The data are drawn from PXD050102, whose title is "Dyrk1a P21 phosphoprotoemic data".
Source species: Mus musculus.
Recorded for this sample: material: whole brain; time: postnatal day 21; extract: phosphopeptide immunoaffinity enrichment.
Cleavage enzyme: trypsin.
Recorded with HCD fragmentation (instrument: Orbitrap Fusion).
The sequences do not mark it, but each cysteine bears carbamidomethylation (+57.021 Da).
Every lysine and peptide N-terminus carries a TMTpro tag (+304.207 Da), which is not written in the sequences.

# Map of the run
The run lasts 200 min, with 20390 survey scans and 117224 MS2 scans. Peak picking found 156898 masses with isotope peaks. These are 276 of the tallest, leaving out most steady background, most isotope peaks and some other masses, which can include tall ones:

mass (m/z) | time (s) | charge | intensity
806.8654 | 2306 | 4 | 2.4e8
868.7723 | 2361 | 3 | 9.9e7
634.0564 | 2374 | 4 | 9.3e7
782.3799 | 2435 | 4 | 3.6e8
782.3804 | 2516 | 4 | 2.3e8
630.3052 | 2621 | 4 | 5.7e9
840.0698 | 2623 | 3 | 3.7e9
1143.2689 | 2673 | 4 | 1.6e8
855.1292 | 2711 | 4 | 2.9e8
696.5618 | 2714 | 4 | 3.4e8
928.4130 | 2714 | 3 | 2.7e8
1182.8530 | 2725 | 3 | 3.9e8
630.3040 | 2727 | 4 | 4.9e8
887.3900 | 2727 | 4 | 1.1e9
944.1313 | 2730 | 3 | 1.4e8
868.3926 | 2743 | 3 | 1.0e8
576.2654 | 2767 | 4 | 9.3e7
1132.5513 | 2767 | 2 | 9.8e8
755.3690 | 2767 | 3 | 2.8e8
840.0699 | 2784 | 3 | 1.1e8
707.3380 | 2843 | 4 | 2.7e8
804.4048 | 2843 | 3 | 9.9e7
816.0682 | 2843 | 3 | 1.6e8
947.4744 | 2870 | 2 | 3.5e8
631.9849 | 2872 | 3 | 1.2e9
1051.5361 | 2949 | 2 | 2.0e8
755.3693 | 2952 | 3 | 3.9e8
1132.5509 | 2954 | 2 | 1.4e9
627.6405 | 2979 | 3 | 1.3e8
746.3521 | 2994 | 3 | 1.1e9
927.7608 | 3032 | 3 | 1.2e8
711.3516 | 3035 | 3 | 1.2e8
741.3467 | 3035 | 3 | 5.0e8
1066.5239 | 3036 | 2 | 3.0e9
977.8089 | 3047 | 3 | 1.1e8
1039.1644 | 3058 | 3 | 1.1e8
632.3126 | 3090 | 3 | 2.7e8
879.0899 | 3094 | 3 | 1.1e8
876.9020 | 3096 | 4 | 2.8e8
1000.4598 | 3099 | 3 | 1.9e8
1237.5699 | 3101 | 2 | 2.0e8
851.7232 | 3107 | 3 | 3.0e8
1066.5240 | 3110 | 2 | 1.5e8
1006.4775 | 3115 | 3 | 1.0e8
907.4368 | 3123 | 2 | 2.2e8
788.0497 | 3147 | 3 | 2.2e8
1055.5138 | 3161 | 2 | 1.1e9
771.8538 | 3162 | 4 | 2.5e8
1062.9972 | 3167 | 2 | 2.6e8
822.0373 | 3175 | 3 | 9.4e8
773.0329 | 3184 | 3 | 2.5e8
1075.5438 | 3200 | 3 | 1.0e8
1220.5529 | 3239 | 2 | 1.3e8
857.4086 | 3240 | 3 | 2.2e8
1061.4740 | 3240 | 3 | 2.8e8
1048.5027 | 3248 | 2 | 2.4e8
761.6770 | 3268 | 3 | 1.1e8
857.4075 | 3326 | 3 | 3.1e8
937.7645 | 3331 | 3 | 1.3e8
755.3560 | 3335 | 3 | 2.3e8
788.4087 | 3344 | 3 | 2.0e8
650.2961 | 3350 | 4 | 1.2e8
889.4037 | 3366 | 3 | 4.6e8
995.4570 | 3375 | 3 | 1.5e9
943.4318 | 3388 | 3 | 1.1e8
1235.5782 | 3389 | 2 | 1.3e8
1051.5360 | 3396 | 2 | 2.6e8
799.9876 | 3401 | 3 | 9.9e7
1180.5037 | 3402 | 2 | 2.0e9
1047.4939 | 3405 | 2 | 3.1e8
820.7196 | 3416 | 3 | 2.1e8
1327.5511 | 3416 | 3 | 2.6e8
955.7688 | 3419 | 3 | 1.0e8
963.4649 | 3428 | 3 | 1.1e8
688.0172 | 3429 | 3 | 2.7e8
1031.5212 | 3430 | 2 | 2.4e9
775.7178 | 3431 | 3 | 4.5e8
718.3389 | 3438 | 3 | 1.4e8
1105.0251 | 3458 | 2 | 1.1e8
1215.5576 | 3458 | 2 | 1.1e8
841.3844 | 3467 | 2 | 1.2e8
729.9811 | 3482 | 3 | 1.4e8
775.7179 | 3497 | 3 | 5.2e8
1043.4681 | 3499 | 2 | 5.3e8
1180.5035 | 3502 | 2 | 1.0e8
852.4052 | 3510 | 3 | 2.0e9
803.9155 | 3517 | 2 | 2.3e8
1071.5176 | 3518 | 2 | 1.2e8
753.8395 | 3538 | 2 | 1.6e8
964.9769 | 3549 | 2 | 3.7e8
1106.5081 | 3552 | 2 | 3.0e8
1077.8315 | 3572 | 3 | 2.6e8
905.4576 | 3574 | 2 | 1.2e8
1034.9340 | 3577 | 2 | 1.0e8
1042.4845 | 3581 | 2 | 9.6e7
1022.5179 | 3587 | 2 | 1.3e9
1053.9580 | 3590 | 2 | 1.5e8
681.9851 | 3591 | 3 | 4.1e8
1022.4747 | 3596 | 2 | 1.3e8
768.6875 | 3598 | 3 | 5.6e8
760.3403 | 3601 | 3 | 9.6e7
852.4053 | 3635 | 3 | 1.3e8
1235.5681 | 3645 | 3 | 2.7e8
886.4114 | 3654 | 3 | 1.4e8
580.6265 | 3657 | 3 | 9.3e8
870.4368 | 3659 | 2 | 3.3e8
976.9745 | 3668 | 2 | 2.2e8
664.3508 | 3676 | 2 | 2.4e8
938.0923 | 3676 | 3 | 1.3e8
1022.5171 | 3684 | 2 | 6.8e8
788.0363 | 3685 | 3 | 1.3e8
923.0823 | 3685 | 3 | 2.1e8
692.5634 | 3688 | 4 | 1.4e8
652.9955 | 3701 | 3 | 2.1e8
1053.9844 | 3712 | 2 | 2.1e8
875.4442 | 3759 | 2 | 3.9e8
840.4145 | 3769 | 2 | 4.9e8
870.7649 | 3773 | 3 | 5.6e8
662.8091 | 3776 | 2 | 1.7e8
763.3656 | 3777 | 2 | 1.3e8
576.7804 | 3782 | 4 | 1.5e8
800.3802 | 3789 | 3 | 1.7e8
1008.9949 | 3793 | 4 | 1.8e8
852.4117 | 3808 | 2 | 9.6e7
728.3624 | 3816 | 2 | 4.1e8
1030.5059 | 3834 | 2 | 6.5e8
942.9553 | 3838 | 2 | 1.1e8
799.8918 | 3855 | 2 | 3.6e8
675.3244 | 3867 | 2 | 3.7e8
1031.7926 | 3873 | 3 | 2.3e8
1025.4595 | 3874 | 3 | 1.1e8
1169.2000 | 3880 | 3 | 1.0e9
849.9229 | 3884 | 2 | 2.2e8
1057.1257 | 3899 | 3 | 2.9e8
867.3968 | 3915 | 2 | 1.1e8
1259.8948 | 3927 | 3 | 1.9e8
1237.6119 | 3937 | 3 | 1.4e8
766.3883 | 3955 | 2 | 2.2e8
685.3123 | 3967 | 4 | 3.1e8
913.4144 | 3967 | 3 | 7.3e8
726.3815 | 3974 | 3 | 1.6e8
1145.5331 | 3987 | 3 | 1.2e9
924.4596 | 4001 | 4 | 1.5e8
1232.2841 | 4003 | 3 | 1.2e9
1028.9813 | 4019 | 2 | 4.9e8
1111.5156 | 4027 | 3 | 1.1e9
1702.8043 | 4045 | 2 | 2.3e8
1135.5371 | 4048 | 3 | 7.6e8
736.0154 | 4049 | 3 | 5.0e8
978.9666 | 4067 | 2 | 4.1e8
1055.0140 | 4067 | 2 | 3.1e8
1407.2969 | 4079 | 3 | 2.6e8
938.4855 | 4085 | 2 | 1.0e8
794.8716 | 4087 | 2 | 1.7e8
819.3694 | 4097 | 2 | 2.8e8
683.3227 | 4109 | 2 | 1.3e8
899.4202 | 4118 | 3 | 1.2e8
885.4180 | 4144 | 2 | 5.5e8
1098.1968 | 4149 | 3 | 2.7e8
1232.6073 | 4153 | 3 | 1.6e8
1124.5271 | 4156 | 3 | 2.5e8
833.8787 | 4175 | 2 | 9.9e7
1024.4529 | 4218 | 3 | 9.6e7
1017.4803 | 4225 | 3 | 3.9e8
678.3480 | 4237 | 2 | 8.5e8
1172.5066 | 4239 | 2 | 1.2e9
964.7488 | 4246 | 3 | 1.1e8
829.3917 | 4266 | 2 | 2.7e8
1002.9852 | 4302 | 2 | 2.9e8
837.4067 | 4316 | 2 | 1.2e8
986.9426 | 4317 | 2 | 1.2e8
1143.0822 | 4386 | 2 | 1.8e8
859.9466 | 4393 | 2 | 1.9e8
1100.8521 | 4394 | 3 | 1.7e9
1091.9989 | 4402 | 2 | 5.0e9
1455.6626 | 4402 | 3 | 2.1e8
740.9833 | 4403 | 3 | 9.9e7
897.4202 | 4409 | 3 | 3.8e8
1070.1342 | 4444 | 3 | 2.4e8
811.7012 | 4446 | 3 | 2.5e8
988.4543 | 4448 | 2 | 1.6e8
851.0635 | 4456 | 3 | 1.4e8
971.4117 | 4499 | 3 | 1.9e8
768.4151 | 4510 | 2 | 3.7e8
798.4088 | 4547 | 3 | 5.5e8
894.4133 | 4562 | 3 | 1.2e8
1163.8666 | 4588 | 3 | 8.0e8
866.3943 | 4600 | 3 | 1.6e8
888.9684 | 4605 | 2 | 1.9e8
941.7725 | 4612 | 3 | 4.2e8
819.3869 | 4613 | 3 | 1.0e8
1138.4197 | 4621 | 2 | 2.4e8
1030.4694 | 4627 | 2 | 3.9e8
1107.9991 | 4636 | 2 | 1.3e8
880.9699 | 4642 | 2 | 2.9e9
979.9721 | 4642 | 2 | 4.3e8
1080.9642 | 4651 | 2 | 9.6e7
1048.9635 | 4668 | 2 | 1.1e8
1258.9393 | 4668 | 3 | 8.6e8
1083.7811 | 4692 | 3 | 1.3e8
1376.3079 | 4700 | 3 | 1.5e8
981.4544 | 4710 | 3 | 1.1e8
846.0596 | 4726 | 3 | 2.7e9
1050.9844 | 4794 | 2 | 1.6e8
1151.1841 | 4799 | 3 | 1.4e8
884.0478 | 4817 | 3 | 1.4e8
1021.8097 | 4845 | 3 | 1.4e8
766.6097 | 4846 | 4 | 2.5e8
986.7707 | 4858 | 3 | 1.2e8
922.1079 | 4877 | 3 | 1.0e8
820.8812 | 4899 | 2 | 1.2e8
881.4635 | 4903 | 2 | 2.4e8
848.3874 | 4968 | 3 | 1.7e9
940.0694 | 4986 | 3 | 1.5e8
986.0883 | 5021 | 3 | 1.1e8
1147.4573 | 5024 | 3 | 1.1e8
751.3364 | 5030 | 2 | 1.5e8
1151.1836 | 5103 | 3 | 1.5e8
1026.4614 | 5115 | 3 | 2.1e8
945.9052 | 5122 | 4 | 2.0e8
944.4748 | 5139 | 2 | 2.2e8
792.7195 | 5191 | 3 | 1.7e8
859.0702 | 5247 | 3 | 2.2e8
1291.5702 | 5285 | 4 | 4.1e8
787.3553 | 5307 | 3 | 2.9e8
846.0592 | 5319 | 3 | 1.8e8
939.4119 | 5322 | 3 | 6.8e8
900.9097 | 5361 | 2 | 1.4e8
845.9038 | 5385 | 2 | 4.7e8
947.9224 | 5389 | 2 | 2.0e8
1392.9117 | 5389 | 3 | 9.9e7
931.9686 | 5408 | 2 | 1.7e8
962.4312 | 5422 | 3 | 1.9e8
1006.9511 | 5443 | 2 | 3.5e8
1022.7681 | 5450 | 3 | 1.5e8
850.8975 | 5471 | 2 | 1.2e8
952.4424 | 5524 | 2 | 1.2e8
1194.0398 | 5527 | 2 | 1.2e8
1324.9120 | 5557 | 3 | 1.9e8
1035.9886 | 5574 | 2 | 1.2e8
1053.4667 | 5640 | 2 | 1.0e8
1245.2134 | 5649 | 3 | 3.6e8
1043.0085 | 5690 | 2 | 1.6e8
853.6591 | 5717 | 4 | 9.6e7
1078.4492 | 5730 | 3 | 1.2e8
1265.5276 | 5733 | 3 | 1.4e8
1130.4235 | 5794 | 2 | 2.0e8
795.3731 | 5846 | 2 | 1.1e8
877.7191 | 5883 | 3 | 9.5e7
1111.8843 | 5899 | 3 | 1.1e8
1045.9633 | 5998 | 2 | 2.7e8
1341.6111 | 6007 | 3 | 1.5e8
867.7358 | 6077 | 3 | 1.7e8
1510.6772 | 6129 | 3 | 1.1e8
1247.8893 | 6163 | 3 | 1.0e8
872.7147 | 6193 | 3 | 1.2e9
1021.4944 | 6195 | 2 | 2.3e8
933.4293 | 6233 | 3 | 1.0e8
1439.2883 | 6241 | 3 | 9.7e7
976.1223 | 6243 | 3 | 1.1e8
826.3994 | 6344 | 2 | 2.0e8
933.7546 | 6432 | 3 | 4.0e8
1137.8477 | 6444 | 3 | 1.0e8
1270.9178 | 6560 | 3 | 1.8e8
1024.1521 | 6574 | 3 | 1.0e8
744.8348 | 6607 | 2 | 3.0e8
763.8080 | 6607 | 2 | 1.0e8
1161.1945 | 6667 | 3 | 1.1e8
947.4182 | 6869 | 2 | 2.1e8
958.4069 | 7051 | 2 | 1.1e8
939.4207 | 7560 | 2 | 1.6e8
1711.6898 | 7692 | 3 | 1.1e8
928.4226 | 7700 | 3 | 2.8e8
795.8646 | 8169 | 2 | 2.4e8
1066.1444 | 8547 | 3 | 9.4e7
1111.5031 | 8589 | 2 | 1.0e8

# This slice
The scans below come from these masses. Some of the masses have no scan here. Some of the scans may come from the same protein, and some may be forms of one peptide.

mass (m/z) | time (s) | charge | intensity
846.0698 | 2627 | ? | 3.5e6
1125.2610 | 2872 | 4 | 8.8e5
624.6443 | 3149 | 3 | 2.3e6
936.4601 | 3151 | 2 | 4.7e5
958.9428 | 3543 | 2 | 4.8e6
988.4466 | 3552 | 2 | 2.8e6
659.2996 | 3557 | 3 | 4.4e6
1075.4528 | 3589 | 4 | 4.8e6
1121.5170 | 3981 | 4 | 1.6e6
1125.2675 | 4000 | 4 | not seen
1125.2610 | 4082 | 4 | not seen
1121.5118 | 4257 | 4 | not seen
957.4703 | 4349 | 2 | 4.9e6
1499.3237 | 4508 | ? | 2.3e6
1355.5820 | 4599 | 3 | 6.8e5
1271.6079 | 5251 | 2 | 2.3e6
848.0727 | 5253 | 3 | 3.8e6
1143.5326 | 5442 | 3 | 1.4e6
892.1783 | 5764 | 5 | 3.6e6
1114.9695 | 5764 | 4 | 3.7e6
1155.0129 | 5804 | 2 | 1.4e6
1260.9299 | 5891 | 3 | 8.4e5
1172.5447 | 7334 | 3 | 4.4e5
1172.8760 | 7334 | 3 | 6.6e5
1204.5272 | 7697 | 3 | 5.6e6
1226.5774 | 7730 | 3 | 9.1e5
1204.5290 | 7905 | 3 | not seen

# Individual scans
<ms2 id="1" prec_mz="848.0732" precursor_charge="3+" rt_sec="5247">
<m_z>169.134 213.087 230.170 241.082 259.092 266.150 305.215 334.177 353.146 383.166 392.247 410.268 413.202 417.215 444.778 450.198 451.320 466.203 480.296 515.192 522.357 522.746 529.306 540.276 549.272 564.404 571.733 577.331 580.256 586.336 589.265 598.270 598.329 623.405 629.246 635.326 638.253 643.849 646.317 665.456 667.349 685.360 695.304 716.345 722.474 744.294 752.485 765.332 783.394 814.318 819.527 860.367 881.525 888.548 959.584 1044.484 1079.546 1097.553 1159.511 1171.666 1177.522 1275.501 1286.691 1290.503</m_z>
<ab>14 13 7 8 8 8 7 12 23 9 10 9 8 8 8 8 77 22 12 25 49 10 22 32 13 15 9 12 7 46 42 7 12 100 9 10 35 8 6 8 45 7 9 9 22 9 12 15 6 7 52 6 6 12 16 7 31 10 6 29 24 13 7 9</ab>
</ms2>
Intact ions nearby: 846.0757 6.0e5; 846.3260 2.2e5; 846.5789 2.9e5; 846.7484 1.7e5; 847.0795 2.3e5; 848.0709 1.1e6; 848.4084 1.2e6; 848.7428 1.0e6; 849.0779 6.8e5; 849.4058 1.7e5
Interpreted peaks:
451.320 y1
564.404 y2
665.456 y3
752.485 y4
881.525 y5
860.367 b5
1290.503 b9
305.215 tag ion
Potential peptides:
1. GST(+79.97)TEEEDGLEEESTLK (prob. 0.35)
2. GS(+79.97)TTEEEDGLEEESTLK (prob. 0.30)
3. GSTT(+79.97)EEEDGLEEESTLK (prob. 0.25)
Localization is not certain.

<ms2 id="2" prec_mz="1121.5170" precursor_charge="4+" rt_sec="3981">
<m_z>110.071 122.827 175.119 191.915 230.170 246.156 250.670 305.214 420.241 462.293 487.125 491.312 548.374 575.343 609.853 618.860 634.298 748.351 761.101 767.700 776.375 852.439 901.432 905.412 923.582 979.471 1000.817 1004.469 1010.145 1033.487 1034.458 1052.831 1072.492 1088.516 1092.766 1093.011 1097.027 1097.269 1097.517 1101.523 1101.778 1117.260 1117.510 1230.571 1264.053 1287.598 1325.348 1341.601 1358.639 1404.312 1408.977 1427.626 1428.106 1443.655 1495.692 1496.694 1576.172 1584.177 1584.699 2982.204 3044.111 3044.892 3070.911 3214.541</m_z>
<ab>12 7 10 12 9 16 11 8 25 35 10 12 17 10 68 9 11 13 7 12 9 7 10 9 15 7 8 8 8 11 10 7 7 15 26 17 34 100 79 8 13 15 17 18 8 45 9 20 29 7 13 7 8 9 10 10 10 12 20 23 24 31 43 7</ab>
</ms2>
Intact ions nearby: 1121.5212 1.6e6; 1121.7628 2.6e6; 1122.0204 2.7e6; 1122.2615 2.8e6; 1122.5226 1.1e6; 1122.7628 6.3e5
Interpreted peaks:
175.119 y1
246.156 y2
634.298 y6
776.375 y8
905.412 y9
1034.458 y10
1230.571 y12
1287.598 y13
1358.639 y14
1495.692 y15
748.351 y15++
1341.601 y26++
1427.626 y28++
420.241 b1
923.582 b3
462.293 b3++
575.343 b5++
618.860 b6++
901.432 b11++
979.471 b13++
1117.510 b26+++
609.853 b6-H2O++
852.439 b11-H3PO4++
1097.027 parent-H3PO4++++
1117.260 parent-NH3++++
110.071 immonium H
305.214 tag ion
1097.269 parent-H3PO4++++ isotope
1097.517 parent-H3PO4++++ 2nd isotope
1496.694 y15 isotope
Potential peptides:
1. DAKPESPS(+79.97)EGN(+0.98)GVNSSENQNQEHAGPVEEAAGAMEAR (prob. 0.85)
2. another sequence or form (prob. 0.15)

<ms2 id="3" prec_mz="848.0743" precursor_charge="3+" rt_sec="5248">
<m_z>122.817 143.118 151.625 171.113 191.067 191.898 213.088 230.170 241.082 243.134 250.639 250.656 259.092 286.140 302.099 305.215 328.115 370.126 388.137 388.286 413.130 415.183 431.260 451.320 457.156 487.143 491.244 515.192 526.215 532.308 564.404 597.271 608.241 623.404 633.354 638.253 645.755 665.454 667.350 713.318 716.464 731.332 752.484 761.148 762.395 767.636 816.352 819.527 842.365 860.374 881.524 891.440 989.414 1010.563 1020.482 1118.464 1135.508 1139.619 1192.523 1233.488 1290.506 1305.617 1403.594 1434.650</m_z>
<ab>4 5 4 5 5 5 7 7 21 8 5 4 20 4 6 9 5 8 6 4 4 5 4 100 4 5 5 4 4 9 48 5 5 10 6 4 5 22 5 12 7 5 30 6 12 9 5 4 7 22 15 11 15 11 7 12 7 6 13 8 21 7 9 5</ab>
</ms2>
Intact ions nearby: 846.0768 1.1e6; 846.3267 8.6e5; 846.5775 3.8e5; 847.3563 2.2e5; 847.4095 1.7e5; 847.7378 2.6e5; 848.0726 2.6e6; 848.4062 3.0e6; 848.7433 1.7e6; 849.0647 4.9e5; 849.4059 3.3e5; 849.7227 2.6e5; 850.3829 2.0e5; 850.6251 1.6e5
Interpreted peaks:
451.320 y1
564.404 y2
665.454 y3
752.484 y4
881.524 y5
1010.563 y6
1139.619 y7
731.332 b4
860.374 b5
989.414 b6
1118.464 b7
1233.488 b8
1290.506 b9
1403.594 b10
431.260 b2-H3PO4
532.308 b3-H3PO4
633.354 b4-H3PO4
713.318 b4-H2O
762.395 b5-H3PO4
842.365 b5-H2O
891.440 b6-H3PO4
1020.482 b7-H3PO4
1135.508 b8-H3PO4
1192.523 b9-H3PO4
1305.617 b10-H3PO4
1434.650 b11-H3PO4
143.118 int(GL-CO)
171.113 int(GL)
241.082 int(EE-H2O)
243.134 int(LE)
259.092 int(EE)
286.140 int(DGL)
302.099 int(EDG)
370.126 int(EEE-H2O)
388.137 int(EEE)
415.183 int(EDGL)
305.215 tag ion
Potential peptides:
1. GS(+79.97)TTEEEDGLEEESTLK (prob. 0.80)
2. GST(+79.97)TEEEDGLEEESTLK (prob. 0.15)
Localization is not certain.

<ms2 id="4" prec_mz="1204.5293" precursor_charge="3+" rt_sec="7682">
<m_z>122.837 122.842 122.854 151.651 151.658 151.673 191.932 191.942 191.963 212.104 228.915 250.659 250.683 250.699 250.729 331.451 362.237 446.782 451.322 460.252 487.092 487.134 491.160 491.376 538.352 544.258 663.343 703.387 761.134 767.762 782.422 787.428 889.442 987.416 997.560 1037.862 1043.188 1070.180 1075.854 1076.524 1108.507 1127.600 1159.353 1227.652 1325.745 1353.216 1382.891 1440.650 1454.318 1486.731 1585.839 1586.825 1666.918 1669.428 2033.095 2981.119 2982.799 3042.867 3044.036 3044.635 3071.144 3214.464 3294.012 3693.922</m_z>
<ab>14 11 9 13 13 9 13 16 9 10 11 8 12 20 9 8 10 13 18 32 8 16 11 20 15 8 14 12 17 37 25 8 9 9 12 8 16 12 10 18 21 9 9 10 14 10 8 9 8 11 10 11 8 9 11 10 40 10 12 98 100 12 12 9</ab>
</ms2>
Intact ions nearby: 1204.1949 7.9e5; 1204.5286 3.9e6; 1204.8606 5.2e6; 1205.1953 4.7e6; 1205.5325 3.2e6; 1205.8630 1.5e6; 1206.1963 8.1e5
Interpreted peaks:
451.322 y1
538.352 y2
782.422 y4
1076.524 y6
362.237 b1
Potential peptides:
1. GAESAES(+79.97)ADAAIM(+15.99)NNDPNFTET(+79.97)IDESK (prob. 0.30)
2. GAES(+79.97)AESADAAIM(+15.99)NNDPNFTET(+79.97)IDESK (prob. 0.15)
3. GAESAESADAAIM(+15.99)NNDPNFT(+79.97)ET(+79.97)IDESK (prob. 0.05)
4. GAES(+79.97)AES(+79.97)ADAAIM(+15.99)NNDPNFTETIDESK (prob. 0.05)
5. another sequence or form (prob. 0.45)
Localization is not certain.

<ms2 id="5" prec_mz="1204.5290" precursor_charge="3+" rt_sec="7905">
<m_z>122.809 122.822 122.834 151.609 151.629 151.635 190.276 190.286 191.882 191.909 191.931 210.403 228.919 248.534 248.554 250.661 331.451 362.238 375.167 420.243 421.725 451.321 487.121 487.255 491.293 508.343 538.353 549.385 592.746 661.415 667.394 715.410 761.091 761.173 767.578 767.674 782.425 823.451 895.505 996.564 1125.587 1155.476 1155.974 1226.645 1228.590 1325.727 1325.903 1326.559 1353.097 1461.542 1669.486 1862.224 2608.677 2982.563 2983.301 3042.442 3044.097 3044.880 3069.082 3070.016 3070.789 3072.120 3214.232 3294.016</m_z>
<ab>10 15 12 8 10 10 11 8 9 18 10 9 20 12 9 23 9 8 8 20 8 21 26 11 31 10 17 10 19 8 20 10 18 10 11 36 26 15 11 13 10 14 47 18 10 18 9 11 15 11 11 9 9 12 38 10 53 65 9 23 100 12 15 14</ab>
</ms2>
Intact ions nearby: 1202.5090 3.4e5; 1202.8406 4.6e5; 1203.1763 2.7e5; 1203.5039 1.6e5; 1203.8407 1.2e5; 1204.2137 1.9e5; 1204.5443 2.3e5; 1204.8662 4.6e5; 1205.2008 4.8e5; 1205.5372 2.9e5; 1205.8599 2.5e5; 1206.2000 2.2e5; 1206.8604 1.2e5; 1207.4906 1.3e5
Interpreted peaks:
451.321 y1
538.353 y2
667.394 y3
782.425 y4
895.505 y5
996.564 y6
1125.587 y7
1226.645 y8
362.238 b1
1326.559 b11-H3PO4
Potential peptides:
1. GAES(+79.97)AES(+79.97)ADAAIM(+15.99)NNDPNFTETIDESK (prob. 0.90)

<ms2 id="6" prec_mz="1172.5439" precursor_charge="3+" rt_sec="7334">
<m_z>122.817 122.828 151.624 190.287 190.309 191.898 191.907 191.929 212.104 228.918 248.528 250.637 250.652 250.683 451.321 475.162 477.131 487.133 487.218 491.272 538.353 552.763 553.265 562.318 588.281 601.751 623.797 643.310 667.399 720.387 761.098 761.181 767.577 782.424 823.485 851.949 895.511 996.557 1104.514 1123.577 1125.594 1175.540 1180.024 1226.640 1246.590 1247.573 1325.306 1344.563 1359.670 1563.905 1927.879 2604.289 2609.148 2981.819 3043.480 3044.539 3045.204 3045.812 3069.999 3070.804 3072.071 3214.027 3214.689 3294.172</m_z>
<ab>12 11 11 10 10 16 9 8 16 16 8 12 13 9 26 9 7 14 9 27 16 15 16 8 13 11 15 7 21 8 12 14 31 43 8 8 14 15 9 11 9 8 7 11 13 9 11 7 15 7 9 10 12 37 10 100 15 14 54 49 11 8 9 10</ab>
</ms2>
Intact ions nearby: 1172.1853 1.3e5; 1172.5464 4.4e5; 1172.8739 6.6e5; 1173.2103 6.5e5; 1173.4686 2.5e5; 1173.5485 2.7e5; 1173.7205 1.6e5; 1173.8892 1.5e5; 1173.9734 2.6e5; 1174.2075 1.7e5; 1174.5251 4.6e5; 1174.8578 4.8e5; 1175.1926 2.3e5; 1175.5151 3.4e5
Against scan 5, the neutral mass is about 95.96 Da lighter. Recurring here: scan 5's y1, y2, y3, y4, y5, y6, y7 and y8.
Interpreted peaks:
451.321 y1
538.353 y2
667.399 y3
782.424 y4
895.511 y5
996.557 y6
1125.594 y7
1226.640 y8
562.318 b3
720.387 b5
1344.563 b11
1104.514 b9-H3PO4
1175.540 b10-H3PO4
1246.590 b11-H3PO4
1359.670 b12-H3PO4
475.162 int(MNND)
Potential peptides:
1. GAESAES(+79.97)ADAAIMNNDPNFTETIDESK (prob. 0.95)

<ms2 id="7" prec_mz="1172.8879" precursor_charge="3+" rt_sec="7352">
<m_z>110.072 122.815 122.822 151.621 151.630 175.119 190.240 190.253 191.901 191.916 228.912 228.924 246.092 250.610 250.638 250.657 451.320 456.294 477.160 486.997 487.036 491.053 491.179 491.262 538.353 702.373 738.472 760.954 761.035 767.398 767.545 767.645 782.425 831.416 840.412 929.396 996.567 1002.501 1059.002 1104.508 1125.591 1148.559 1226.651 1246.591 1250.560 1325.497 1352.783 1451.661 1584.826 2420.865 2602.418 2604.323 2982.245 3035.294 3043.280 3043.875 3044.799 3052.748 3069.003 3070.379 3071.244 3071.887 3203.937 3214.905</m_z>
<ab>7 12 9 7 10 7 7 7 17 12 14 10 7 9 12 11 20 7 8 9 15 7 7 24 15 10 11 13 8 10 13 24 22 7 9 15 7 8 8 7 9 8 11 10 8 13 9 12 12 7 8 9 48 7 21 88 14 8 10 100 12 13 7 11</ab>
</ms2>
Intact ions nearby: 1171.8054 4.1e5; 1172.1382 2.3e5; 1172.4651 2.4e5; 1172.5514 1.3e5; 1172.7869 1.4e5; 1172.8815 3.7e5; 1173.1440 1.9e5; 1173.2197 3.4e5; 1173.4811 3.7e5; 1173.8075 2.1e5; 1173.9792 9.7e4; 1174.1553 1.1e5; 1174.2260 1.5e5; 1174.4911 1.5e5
Interpreted peaks:
451.320 y1
538.353 y2
782.425 y4
996.567 y6
1125.591 y7
1226.651 y8
1584.826 y11
929.396 b6
1148.559 y18-H2O++
702.373 b5-H3PO4
831.416 b6-H3PO4
1104.508 b9-H3PO4
1246.591 b11-H3PO4
Potential peptides:
1. GAES(+79.97)AESADAAIMNNDPNFTETIDESK at M+1 (prob. 0.70)
2. GAES(+79.97)AESADAAIMN(+0.98)NDPNFTETIDESK (prob. 0.10)
3. GAES(+79.97)AESADAAIMNN(+0.98)DPNFTETIDESK (prob. 0.10)
4. another sequence or form (prob. 0.10)
The 1 Da shift has two readings: isotope or deamidation.

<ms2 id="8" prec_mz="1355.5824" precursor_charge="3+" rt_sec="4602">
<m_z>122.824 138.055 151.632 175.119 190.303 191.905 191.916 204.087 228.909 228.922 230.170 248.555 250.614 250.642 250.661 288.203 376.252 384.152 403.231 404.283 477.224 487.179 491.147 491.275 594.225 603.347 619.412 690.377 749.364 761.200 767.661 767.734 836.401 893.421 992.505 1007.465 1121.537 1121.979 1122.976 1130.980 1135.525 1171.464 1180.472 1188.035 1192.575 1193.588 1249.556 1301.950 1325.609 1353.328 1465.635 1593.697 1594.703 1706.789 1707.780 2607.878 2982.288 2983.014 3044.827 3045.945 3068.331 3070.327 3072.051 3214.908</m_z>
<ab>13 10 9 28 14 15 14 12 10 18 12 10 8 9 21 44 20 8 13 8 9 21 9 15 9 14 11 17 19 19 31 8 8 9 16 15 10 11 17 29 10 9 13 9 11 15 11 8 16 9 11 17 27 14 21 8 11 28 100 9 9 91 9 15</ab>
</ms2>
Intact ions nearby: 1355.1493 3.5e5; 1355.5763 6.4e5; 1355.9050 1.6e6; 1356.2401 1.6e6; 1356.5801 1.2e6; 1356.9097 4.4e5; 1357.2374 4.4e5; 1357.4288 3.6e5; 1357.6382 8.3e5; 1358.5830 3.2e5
Interpreted peaks:
175.119 y1
288.203 y2
403.231 y3
603.347 y5
690.377 y6
992.505 y9
1121.537 y10
1192.575 y11
376.252 b1
749.364 b4
836.401 b5
893.421 b6
1007.465 b7
1135.525 b8
1249.556 b9
1465.635 b11
1593.697 b12
1706.789 b13
1130.980 y25-H3PO4++
1171.464 y25-NH3++
384.152 int(PDGGG)
1193.588 y11 isotope
1594.703 b12 isotope
1707.780 b13 isotope
Potential peptides:
1. AEEDSGNQNSEQIPDGGGGGGGGSDS(+79.97)EAESSQSSLDLR (prob. 0.50)
2. AEEDSGNQNSEQIPDGGGGGGGGS(+79.97)DSEAESSQSSLDLR (prob. 0.40)
Localization is not certain.

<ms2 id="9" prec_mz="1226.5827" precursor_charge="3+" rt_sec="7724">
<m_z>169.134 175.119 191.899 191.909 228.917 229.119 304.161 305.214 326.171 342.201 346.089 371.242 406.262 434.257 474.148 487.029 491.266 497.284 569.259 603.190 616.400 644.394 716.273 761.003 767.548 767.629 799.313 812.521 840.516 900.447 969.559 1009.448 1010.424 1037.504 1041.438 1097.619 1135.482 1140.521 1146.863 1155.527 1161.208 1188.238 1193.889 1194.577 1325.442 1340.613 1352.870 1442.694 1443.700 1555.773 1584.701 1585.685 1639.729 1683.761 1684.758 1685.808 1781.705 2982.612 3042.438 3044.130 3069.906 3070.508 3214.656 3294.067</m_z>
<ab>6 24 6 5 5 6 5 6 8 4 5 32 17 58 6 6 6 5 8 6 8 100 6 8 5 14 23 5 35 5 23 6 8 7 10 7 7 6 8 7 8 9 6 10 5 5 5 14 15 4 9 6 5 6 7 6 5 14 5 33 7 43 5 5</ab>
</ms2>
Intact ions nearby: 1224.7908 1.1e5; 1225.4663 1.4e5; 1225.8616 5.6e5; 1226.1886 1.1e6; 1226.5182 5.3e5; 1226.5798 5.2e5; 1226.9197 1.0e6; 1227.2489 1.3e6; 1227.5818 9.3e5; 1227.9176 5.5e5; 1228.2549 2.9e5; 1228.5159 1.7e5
Interpreted peaks:
175.119 y1
371.242 y3
1135.482 y9
434.257 b1
644.394 b3
840.516 b5
969.559 b6
1097.619 b7
1442.694 b10
1555.773 b11
900.447 y8-H3PO4
1037.504 y9-H3PO4
1340.613 y12-H3PO4
1683.761 y15-H3PO4
406.262 a1
616.400 a3
812.521 a5
229.119 int(VE)
326.171 int(PVE)
342.201 int(IEV)
346.089 int(DDD)
474.148 int(QDDD)
569.259 int(PVEQD)
305.214 tag ion
1443.700 b10 isotope
1684.758 y15-H3PO4 isotope
Potential peptides:
1. EPLPVEQDDDIEVIVDETSDHTEETS(+79.97)PVR (prob. 0.70)
2. EPLPVEQDDDIEVIVDETSDHT(+79.97)EETSPVR (prob. 0.10)
3. EPLPVEQDDDIEVIVDETSDHTEET(+79.97)SPVR (prob. 0.10)
Localization is not certain.

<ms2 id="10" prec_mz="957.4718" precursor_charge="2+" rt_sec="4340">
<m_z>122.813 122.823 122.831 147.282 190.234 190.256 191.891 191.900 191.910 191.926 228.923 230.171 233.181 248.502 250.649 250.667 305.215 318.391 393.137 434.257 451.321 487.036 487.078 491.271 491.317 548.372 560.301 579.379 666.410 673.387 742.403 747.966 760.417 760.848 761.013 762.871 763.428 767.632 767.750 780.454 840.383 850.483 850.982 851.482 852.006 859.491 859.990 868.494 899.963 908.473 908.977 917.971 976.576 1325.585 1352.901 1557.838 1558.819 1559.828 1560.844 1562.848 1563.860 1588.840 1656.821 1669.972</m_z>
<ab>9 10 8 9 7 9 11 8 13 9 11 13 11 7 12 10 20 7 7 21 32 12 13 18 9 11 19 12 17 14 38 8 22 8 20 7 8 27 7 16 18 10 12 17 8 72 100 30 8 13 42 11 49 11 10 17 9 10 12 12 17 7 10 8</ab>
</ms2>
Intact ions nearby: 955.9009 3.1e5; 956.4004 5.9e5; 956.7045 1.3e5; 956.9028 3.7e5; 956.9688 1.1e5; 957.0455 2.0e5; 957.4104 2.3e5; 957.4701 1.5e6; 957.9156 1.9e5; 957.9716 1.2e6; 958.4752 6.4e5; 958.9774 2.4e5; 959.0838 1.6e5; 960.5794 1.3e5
Interpreted peaks:
451.321 y1
579.379 y2
666.410 y3
780.454 y4
976.576 y6
434.257 b1
763.428 y4-NH3
560.301 b3-H3PO4
673.387 b4-H3PO4
840.383 b5-H3PO4
908.473 parent-H3PO4++
305.215 tag ion
Potential peptides:
1. EGS(+79.97)LS(+79.97)PVNSQK (prob. 0.99)

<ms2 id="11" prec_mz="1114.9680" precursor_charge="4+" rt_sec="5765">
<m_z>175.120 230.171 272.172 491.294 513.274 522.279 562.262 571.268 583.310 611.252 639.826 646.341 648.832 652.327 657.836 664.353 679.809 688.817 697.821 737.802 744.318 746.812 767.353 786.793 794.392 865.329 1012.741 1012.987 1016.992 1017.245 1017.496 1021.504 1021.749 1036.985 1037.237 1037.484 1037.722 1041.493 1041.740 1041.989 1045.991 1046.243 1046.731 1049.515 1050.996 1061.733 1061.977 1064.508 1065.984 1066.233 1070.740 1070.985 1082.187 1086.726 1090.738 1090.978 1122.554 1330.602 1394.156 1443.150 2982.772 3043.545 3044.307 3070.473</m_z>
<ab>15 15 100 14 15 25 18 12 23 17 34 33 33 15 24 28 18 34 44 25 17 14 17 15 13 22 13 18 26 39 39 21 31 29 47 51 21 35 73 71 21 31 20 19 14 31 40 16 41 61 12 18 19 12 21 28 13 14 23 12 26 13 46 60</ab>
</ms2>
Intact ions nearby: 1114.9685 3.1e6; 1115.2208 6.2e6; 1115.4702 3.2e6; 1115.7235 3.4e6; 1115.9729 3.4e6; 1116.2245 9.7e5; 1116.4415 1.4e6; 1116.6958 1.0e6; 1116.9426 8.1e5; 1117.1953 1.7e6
Interpreted peaks:
175.120 y1
272.172 y2
744.318 y6
611.252 y10++
786.793 y13++
583.310 b2
865.329 b4
1443.150 b20++
646.341 y6-H3PO4
562.262 y10-H3PO4++
737.802 y13-H3PO4++
652.327 b3-H3PO4
767.353 b4-H3PO4
794.392 b9-H3PO4++
1394.156 b20-H3PO4++
Potential peptides:
1. YDS(+79.97)DGEKSDDNLVVDVSNEDPSS(+79.97)PRGS(+79.97)PAHS(+79.97)PR (prob. 0.40)
2. YDS(+79.97)DGEKSDDNLVVDVS(+79.97)NEDPSS(+79.97)PRGSPAHS(+79.97)PR (prob. 0.20)
3. YDS(+79.97)DGEKSDDNLVVDVSNEDPS(+79.97)S(+79.97)PRGSPAHS(+79.97)PR (prob. 0.10)
4. YDS(+79.97)DGEKS(+79.97)DDNLVVDVSNEDPSS(+79.97)PRGSPAHS(+79.97)PR (prob. 0.10)
5. another sequence or form (prob. 0.20)
Localization is not certain.

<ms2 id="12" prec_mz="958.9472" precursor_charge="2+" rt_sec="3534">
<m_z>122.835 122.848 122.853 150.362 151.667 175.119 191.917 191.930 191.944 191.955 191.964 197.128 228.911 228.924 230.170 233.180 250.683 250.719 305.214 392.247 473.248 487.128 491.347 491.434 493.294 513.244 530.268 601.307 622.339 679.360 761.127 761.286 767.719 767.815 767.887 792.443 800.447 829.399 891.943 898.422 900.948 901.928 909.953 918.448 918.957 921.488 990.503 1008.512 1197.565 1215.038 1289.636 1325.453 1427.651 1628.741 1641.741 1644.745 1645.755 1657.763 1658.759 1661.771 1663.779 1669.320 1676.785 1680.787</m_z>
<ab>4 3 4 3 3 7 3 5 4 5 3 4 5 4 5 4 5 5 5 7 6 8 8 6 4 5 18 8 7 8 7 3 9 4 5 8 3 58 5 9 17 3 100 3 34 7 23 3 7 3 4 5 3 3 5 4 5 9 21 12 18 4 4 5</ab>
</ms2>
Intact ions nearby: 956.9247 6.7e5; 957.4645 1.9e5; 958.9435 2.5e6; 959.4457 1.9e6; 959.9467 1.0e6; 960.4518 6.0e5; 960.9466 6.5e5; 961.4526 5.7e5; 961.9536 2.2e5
Interpreted peaks:
175.119 y1
473.248 y4
530.268 y5
601.307 y6
829.399 y8
392.247 b1
493.294 b2
622.339 b3
679.360 b4
792.443 b5
921.488 b6
513.244 y5-NH3
898.422 y9-H3PO4
1197.565 y12-H3PO4
1427.651 y14-H3PO4
990.503 b7-H3PO4
1289.636 b10-H3PO4
909.953 parent-H3PO4++
305.214 tag ion
Potential peptides:
1. STEGLES(+79.97)PMAGPSNR (prob. 0.99)

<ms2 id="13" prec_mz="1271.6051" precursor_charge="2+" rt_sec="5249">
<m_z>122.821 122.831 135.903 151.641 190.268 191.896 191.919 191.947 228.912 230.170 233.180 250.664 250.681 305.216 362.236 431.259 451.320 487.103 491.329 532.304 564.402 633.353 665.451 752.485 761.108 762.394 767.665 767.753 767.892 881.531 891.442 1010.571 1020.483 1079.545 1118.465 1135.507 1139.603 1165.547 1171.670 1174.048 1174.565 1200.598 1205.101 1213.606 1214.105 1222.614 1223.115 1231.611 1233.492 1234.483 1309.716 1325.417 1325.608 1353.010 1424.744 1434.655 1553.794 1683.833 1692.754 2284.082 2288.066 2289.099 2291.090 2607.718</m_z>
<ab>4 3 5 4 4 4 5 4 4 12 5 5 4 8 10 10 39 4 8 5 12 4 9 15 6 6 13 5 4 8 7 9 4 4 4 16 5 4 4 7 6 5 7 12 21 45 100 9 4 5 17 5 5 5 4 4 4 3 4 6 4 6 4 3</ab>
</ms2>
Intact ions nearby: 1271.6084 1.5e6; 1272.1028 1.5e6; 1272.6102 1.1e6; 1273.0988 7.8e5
Interpreted peaks:
451.320 y1
564.402 y2
665.451 y3
752.485 y4
881.531 y5
1010.571 y6
1139.603 y7
1309.716 y9
1424.744 y10
1553.794 y11
362.236 b1
1118.465 b7
1233.492 b8
431.259 b2-H3PO4
532.304 b3-H3PO4
633.353 b4-H3PO4
762.394 b5-H3PO4
891.442 b6-H3PO4
1020.483 b7-H3PO4
1135.507 b8-H3PO4
1434.655 b11-H3PO4
1692.754 b13-H3PO4
1222.614 parent-H3PO4++
305.216 tag ion
1223.115 parent-H3PO4++ isotope
Potential peptides:
1. GS(+79.97)TTEEEDGLEEESTLK (prob. 0.75)
2. GST(+79.97)TEEEDGLEEESTLK (prob. 0.15)
3. GSTT(+79.97)EEEDGLEEESTLK (prob. 0.10)
Localization is not certain.

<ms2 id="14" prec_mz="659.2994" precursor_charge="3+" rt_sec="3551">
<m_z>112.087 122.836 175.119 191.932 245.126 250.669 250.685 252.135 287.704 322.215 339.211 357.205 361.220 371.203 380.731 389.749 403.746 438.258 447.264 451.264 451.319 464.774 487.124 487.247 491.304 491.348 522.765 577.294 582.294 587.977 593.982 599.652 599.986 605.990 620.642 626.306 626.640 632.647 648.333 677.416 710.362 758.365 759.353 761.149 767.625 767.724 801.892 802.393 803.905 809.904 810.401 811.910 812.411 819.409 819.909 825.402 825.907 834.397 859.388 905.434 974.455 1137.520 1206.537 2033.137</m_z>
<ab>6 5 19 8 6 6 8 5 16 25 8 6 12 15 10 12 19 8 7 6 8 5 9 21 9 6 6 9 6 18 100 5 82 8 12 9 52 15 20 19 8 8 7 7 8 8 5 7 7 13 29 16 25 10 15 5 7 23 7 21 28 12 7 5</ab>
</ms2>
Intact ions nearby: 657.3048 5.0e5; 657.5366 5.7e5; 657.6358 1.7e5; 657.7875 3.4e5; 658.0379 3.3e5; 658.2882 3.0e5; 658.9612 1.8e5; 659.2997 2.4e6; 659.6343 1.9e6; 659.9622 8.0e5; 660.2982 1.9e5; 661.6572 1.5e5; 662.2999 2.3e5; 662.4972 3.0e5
Interpreted peaks:
175.119 y1
361.220 y3
577.294 y5
648.333 y6
834.397 y8
905.434 y9
287.704 b2++
371.203 b3++
245.126 y2-NH3
974.455 y10-H3PO4
1137.520 y11-H3PO4
322.215 b3-H3PO4++
403.746 b4-H3PO4++
487.247 b5-H3PO4++
522.765 b6-H3PO4++
626.640 parent-H3PO4+++
112.087 immonium R-NH3
Potential peptides:
1. LRS(+79.97)YS(+79.97)AGEASEVSR (prob. 0.99)

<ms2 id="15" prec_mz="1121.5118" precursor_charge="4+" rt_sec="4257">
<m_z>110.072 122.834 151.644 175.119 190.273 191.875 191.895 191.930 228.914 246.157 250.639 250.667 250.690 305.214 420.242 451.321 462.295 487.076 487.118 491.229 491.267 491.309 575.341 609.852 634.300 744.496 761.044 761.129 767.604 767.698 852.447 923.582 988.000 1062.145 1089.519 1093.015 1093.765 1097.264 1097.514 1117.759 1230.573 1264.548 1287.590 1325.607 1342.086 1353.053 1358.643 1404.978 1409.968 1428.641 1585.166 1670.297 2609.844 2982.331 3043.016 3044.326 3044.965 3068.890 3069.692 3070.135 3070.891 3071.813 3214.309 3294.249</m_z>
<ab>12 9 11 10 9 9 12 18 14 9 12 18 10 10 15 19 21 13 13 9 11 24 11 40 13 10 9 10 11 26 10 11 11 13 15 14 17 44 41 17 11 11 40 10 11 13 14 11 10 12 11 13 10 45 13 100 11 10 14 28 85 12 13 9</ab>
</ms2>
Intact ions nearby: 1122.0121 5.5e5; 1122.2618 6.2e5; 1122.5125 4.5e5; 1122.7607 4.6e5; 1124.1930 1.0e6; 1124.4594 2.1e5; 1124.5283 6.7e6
Same precursor as scan 2, but 5 min later. A modification may sit on another residue here, which would move the fragments between the two sites. Shared peaks include scan 2's b3++, b5++, y1, y2, y6, y12, y13 and y14.
Interpreted peaks:
175.119 y1
246.157 y2
634.300 y6
1230.573 y12
1287.590 y13
1358.643 y14
420.242 b1
923.582 b3
462.295 b3++
575.341 b5++
609.852 b6-H3PO4++
852.447 b11-H3PO4++
110.072 immonium H
305.214 tag ion
Potential peptides:
1. DAKPES(+79.97)PSEGN(+0.98)GVNSSENQNQEHAGPVEEAAGAMEAR (prob. 0.65)
2. DAKPES(+79.97)PSEGNGVN(+0.98)SSENQNQEHAGPVEEAAGAMEAR (prob. 0.05)
3. DAKPES(+79.97)PSEGNGVNSSEN(+0.98)QNQEHAGPVEEAAGAMEAR (prob. 0.05)
4. DAKPES(+79.97)PSEGNGVNSSENQN(+0.98)QEHAGPVEEAAGAMEAR (prob. 0.05)
5. another sequence or form (prob. 0.20)

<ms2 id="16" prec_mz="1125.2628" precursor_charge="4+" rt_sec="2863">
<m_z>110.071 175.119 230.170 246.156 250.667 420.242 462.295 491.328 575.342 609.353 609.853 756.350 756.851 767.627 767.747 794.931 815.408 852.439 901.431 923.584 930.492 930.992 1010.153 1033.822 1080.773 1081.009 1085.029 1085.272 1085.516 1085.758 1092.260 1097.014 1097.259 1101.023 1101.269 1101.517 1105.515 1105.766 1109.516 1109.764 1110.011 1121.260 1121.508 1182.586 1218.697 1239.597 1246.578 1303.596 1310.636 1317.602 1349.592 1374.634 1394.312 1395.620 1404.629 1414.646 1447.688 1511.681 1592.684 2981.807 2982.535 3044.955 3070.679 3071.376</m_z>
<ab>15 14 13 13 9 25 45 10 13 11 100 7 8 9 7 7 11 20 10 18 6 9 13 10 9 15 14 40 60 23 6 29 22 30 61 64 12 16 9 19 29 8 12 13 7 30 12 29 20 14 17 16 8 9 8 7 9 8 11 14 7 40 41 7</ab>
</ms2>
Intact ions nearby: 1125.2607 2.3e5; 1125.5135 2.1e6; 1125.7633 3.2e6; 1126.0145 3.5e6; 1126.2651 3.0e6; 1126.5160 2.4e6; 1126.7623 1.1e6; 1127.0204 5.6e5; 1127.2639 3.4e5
Relative to scan 2, this peptide measures about 14.98 Da heavier. Recurring here: scan 2's b1, b3, b3++, b5++, y1 and y2.
Interpreted peaks:
175.119 y1
246.156 y2
1246.578 y12
1303.596 y13
1374.634 y14
1511.681 y15
756.350 y15++
1349.592 y26++
420.242 b1
923.584 b3
462.295 b3++
575.342 b5++
815.408 b9++
1239.597 y13-CH4SO
1310.636 y14-CH4SO
1447.688 y15-CH4SO
1317.602 y26-CH4SO++
1218.697 b6-H3PO4
609.853 b6-H3PO4++
794.931 b10-H3PO4++
110.071 immonium H
756.851 y15++ isotope
Potential peptides:
1. DAKPES(+79.97)PSEGNGVNSSENQNQEHAGPVEEAAGAM(+15.99)EAR (prob. 0.90)

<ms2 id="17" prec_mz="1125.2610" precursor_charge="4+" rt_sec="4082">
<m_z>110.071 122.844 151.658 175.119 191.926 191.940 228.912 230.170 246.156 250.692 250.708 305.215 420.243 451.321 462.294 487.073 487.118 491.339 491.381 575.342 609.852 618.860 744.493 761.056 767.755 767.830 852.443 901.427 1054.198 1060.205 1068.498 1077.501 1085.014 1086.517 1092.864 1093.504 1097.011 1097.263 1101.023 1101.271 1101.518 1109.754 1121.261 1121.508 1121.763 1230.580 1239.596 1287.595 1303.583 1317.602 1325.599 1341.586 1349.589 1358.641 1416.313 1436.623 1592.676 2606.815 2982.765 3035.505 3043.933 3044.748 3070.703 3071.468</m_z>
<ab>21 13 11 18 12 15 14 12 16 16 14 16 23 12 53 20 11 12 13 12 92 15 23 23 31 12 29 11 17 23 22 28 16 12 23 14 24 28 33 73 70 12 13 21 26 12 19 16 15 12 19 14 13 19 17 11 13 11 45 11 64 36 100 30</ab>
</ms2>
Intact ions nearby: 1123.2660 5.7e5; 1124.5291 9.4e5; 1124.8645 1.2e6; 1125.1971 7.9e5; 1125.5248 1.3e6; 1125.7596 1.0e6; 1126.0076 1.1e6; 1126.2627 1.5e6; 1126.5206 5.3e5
Interpreted peaks:
175.119 y1
246.156 y2
1303.583 y13
1349.589 y26++
420.243 b1
462.294 b3++
575.342 b5++
1239.596 y13-CH4SO
1317.602 y26-CH4SO++
609.852 b6-H3PO4++
110.071 immonium H
305.215 tag ion
Potential peptides:
1. DAKPES(+79.97)PSEGNGVNSSENQNQEHAGPVEEAAGAM(+15.99)EAR (prob. 0.50)
2. another sequence or form (prob. 0.50)

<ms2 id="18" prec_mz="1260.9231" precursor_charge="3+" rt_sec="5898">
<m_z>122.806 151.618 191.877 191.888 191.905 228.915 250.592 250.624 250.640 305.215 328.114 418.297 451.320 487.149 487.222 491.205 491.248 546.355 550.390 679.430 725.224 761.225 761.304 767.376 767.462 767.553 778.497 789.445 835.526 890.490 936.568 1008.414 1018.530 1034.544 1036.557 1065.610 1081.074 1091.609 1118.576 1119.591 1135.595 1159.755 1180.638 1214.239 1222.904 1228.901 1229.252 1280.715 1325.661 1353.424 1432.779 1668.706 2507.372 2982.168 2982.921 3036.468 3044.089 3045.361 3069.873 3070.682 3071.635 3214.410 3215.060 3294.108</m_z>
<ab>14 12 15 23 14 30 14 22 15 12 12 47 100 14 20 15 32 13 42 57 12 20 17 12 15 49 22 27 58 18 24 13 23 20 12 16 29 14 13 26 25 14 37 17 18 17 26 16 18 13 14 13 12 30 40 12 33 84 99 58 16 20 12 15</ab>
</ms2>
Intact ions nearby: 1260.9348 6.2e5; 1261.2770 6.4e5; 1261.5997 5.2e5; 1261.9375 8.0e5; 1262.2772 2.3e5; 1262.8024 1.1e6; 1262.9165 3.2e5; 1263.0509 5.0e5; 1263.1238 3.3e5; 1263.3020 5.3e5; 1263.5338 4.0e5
Interpreted peaks: nothing assigned
Potential peptides: unknown

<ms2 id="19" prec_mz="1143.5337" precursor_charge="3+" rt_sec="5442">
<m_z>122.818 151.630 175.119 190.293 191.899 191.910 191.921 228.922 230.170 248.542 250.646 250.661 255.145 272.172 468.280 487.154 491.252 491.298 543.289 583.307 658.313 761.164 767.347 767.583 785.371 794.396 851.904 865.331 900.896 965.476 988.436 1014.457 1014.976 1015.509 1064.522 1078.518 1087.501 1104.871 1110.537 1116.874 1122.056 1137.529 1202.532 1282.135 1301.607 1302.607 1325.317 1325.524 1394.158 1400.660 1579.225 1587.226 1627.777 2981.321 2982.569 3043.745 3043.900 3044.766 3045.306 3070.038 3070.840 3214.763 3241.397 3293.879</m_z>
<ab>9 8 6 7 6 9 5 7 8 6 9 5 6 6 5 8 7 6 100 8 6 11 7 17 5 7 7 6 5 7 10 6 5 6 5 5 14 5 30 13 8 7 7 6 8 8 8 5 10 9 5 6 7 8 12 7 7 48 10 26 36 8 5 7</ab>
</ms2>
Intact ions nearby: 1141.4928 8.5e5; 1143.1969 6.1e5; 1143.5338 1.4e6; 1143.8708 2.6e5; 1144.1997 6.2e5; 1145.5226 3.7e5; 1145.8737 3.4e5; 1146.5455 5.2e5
Interpreted peaks:
175.119 y1
272.172 y2
543.289 y5
658.313 y6
988.436 y9
1087.501 y10
1202.532 y11
1301.607 y12
1400.660 y13
1627.777 y15
1282.135 y21++
468.280 b1
583.307 b2
865.331 b4
900.896 b10++
1014.457 b12++
255.145 y2-NH3
767.347 b4-H3PO4
794.396 b9-H3PO4++
851.904 b10-H3PO4++
965.476 b12-H3PO4++
1122.056 b15-H3PO4++
1394.158 b20-H3PO4++
1110.537 parent-H3PO4+++
1137.529 parent-NH3+++
1302.607 y12 isotope
Potential peptides:
1. YDS(+79.97)DGEKSDDNLVVDVSNEDPSSPR at M+1 (prob. 0.90)
2. YDSDGEKS(+79.97)DDNLVVDVSNEDPSSPR at M+1 (prob. 0.10)
Localization is not certain.

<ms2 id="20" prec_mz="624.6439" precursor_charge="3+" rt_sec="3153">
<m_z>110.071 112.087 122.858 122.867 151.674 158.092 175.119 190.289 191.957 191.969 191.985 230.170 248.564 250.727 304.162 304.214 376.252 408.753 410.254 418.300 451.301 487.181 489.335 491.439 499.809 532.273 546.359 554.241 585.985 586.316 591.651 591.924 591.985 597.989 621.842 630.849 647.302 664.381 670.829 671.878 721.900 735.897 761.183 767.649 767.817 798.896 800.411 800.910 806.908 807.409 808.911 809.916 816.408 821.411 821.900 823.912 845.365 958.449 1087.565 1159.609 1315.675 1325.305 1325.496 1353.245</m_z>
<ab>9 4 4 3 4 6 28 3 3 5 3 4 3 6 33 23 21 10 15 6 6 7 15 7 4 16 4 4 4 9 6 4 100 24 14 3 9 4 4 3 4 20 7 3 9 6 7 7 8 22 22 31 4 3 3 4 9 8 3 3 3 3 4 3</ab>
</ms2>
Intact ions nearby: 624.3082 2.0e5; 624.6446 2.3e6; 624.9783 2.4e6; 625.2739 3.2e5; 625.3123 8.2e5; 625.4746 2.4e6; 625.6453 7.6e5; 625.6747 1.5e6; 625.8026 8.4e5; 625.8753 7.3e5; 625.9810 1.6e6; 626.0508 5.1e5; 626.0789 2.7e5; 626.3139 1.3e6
Interpreted peaks:
175.119 y1
304.162 y2
532.273 y4
647.302 y5
418.300 b1
546.359 b2
408.753 b4++
670.829 b8++
158.092 y1-NH3
845.365 y7-H3PO4
958.449 y8-H3PO4
499.809 b6-H3PO4++
621.842 b8-H3PO4++
735.897 b10-H3PO4++
800.411 b11-H3PO4++
591.985 parent-H3PO4+++
112.087 immonium R-NH3
800.910 b11-H3PO4++ isotope
Potential peptides:
1. LQNRIS(+79.97)EDVEER (prob. 0.99)

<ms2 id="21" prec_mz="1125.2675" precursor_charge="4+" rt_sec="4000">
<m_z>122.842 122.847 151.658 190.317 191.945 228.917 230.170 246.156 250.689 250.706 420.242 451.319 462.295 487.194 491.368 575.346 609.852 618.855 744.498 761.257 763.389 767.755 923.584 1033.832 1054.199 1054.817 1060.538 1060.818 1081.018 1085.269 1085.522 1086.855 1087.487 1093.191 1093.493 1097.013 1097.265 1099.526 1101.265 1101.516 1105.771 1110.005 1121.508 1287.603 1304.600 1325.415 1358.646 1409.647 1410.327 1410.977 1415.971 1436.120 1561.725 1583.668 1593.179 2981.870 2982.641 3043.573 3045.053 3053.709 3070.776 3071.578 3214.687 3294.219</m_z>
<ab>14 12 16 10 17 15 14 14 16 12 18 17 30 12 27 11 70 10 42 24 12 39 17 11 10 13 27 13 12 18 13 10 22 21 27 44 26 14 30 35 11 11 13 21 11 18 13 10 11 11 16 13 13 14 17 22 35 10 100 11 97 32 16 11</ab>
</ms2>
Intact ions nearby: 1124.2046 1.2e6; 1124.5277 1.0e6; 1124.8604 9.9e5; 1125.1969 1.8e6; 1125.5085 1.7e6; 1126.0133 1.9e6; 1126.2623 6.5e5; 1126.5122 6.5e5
Interpreted peaks:
246.156 y2
420.242 b1
923.584 b3
462.295 b3++
575.346 b5++
1085.522 y11-CH4SO
609.852 b6-H3PO4++
Potential peptides:
1. DAKPES(+79.97)PSEGNGVNSSENQNQEHAGPVEEAAGAM(+15.99)EAR (prob. 0.50)
2. another sequence or form (prob. 0.50)

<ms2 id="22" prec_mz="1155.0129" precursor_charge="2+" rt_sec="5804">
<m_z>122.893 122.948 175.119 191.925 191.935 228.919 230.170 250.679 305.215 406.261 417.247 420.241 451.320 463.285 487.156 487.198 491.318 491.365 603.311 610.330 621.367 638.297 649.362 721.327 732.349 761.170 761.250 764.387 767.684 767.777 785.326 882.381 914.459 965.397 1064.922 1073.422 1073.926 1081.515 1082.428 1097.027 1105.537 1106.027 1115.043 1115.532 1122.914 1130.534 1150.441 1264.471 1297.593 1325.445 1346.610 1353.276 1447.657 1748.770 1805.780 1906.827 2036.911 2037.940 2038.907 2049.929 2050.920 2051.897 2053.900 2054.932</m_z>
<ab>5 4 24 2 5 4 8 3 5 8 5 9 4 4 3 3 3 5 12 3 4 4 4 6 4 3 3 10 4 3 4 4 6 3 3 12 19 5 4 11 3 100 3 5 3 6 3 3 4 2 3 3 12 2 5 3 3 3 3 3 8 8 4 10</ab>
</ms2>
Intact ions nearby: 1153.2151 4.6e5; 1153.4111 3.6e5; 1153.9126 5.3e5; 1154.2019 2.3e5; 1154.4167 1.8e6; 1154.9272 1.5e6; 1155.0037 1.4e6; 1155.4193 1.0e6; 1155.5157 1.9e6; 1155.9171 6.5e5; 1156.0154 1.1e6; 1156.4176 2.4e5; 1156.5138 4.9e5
Interpreted peaks:
175.119 y1
417.247 y3
603.311 y5
732.349 y6
406.261 b1
463.285 b2
649.362 b3
764.387 b4
1081.515 b7
1297.593 b9
914.459 y8-H3PO4
1130.534 y10-H3PO4
1346.610 y12-H3PO4
1447.657 y13-H3PO4
1748.770 y15-H3PO4
1805.780 y16-H3PO4
2036.911 b16-H3PO4
621.367 a3
1106.027 parent-H3PO4++
305.215 tag ion
Potential peptides:
1. TGWDTSESELS(+79.97)EGELER (prob. 0.98)

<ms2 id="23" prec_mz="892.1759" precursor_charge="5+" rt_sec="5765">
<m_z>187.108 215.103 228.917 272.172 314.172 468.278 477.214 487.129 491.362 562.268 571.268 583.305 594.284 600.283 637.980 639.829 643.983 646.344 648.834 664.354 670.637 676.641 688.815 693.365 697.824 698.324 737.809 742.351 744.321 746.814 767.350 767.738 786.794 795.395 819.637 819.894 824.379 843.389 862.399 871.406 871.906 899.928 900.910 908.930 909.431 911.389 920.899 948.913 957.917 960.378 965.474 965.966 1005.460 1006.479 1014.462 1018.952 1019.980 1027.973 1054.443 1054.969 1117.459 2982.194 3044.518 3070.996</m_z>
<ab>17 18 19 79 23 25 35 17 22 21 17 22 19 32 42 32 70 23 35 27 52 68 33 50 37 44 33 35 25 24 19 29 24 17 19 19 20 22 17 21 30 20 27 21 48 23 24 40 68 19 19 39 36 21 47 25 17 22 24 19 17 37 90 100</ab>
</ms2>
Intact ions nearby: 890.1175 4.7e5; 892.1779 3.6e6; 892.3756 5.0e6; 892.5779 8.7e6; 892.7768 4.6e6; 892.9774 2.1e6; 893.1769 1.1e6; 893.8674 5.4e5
Interpreted peaks:
272.172 y2
744.321 y6
786.794 y13++
468.278 b1
583.305 b2
742.351 b7++
843.389 b9++
957.917 b11++
1014.462 b12++
646.344 y6-H3PO4
562.268 y10-H3PO4++
737.809 y13-H3PO4++
960.378 y17-H3PO4++
767.350 b4-H3PO4
824.379 b5-H3PO4
693.365 b7-H3PO4++
908.930 b11-H3PO4++
948.913 b11-H2O++
965.474 b12-H3PO4++
1005.460 b12-H2O++
314.172 int(VVD)
Potential peptides:
1. YDS(+79.97)DGEKSDDNLVVDVSNEDPSS(+79.97)PRGS(+79.97)PAHS(+79.97)PR (prob. 0.40)
2. YDS(+79.97)DGEKSDDNLVVDVS(+79.97)NEDPSS(+79.97)PRGSPAHS(+79.97)PR (prob. 0.20)
3. YDS(+79.97)DGEKSDDNLVVDVS(+79.97)NEDPSSPRGS(+79.97)PAHS(+79.97)PR (prob. 0.10)
4. YDS(+79.97)DGEKSDDNLVVDVSNEDPS(+79.97)S(+79.97)PRGSPAHS(+79.97)PR (prob. 0.10)
5. another sequence or form (prob. 0.20)
Localization is not certain.

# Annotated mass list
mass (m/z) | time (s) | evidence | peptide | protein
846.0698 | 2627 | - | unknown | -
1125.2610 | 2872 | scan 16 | DAKPES(+79.97)PSEGNGVNSSENQNQEHAGPVEEAAGAM(+15.99)EAR | Hecw1
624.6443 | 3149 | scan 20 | LQNRIS(+79.97)EDVEER | Mfap1a
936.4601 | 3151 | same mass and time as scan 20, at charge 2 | LQNRIS(+79.97)EDVEER | Mfap1a
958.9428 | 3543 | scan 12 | STEGLES(+79.97)PMAGPSNR | Hecw1
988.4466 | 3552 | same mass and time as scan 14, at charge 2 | LRS(+79.97)YS(+79.97)AGEASEVSR | Hecw1
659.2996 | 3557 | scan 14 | LRS(+79.97)YS(+79.97)AGEASEVSR | Hecw1
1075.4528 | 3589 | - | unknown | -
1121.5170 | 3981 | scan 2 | DAKPESPS(+79.97)EGN(+0.98)GVNSSENQNQEHAGPVEEAAGAMEAR | Hecw1
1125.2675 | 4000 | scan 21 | DAKPES(+79.97)PSEGNGVNSSENQNQEHAGPVEEAAGAM(+15.99)EAR (only a guess) | Hecw1, if the peptide is right
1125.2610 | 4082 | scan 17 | DAKPES(+79.97)PSEGNGVNSSENQNQEHAGPVEEAAGAM(+15.99)EAR (only a guess) | Hecw1, if the peptide is right
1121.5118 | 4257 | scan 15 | DAKPES(+79.97)PSEGN(+0.98)GVNSSENQNQEHAGPVEEAAGAMEAR (uncertain) | Hecw1
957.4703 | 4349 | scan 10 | EGS(+79.97)LS(+79.97)PVNSQK | Hecw1
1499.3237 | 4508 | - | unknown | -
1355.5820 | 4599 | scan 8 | AEEDSGNQNSEQIPDGGGGGGGGSDS(+79.97)EAESSQSSLDLR (site uncertain) | Hecw1
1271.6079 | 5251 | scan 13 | GS(+79.97)TTEEEDGLEEESTLK (site uncertain) | Hecw1
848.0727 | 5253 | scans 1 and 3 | GS(+79.97)TTEEEDGLEEESTLK (site uncertain) | Hecw1
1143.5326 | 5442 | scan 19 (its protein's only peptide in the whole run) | YDS(+79.97)DGEKSDDNLVVDVSNEDPSSPR at M+1 (site uncertain) | Tle4 (rests on one peptide)
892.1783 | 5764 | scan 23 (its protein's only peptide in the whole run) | YDS(+79.97)DGEKSDDNLVVDVSNEDPSS(+79.97)PRGS(+79.97)PAHS(+79.97)PR (only a guess) | Tle4, if the peptide is right (rests on one peptide)
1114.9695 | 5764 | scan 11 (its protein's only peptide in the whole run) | YDS(+79.97)DGEKSDDNLVVDVSNEDPSS(+79.97)PRGS(+79.97)PAHS(+79.97)PR (only a guess) | Tle4, if the peptide is right (rests on one peptide)
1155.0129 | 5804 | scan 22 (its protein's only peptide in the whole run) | TGWDTSESELS(+79.97)EGELER | Prpf40b (rests on one peptide)
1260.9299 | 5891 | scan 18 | unknown | -
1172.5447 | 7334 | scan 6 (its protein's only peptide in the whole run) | GAESAES(+79.97)ADAAIMNNDPNFTETIDESK | Cntnap2 (rests on one peptide)
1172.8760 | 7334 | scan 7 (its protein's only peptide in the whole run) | GAES(+79.97)AESADAAIMNNDPNFTETIDESK at M+1 (uncertain) | Cntnap2 (rests on one peptide)
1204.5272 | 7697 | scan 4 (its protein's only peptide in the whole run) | GAESAES(+79.97)ADAAIM(+15.99)NNDPNFTET(+79.97)IDESK (only a guess) | Cntnap2, if the peptide is right (rests on one peptide)
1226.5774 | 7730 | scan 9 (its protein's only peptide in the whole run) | EPLPVEQDDDIEVIVDETSDHTEETS(+79.97)PVR (site uncertain) | Atg16l1 (rests on one peptide)
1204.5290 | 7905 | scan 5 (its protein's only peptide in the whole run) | GAES(+79.97)AES(+79.97)ADAAIM(+15.99)NNDPNFTETIDESK | Cntnap2 (rests on one peptide)

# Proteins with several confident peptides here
- Scans 1, 2, 3, 8, 10, 12, 13, 14, 15 and 16: 6 peptides of E3 ubiquitin-protein ligase HECW1 (Hecw1, Q8K4P8). These scans cover residues 391-427, 577-593, 780-794, 894-931, 933-943 and 1069-1082 of its 1604 residues. Scans 17 and 21 may belong here too.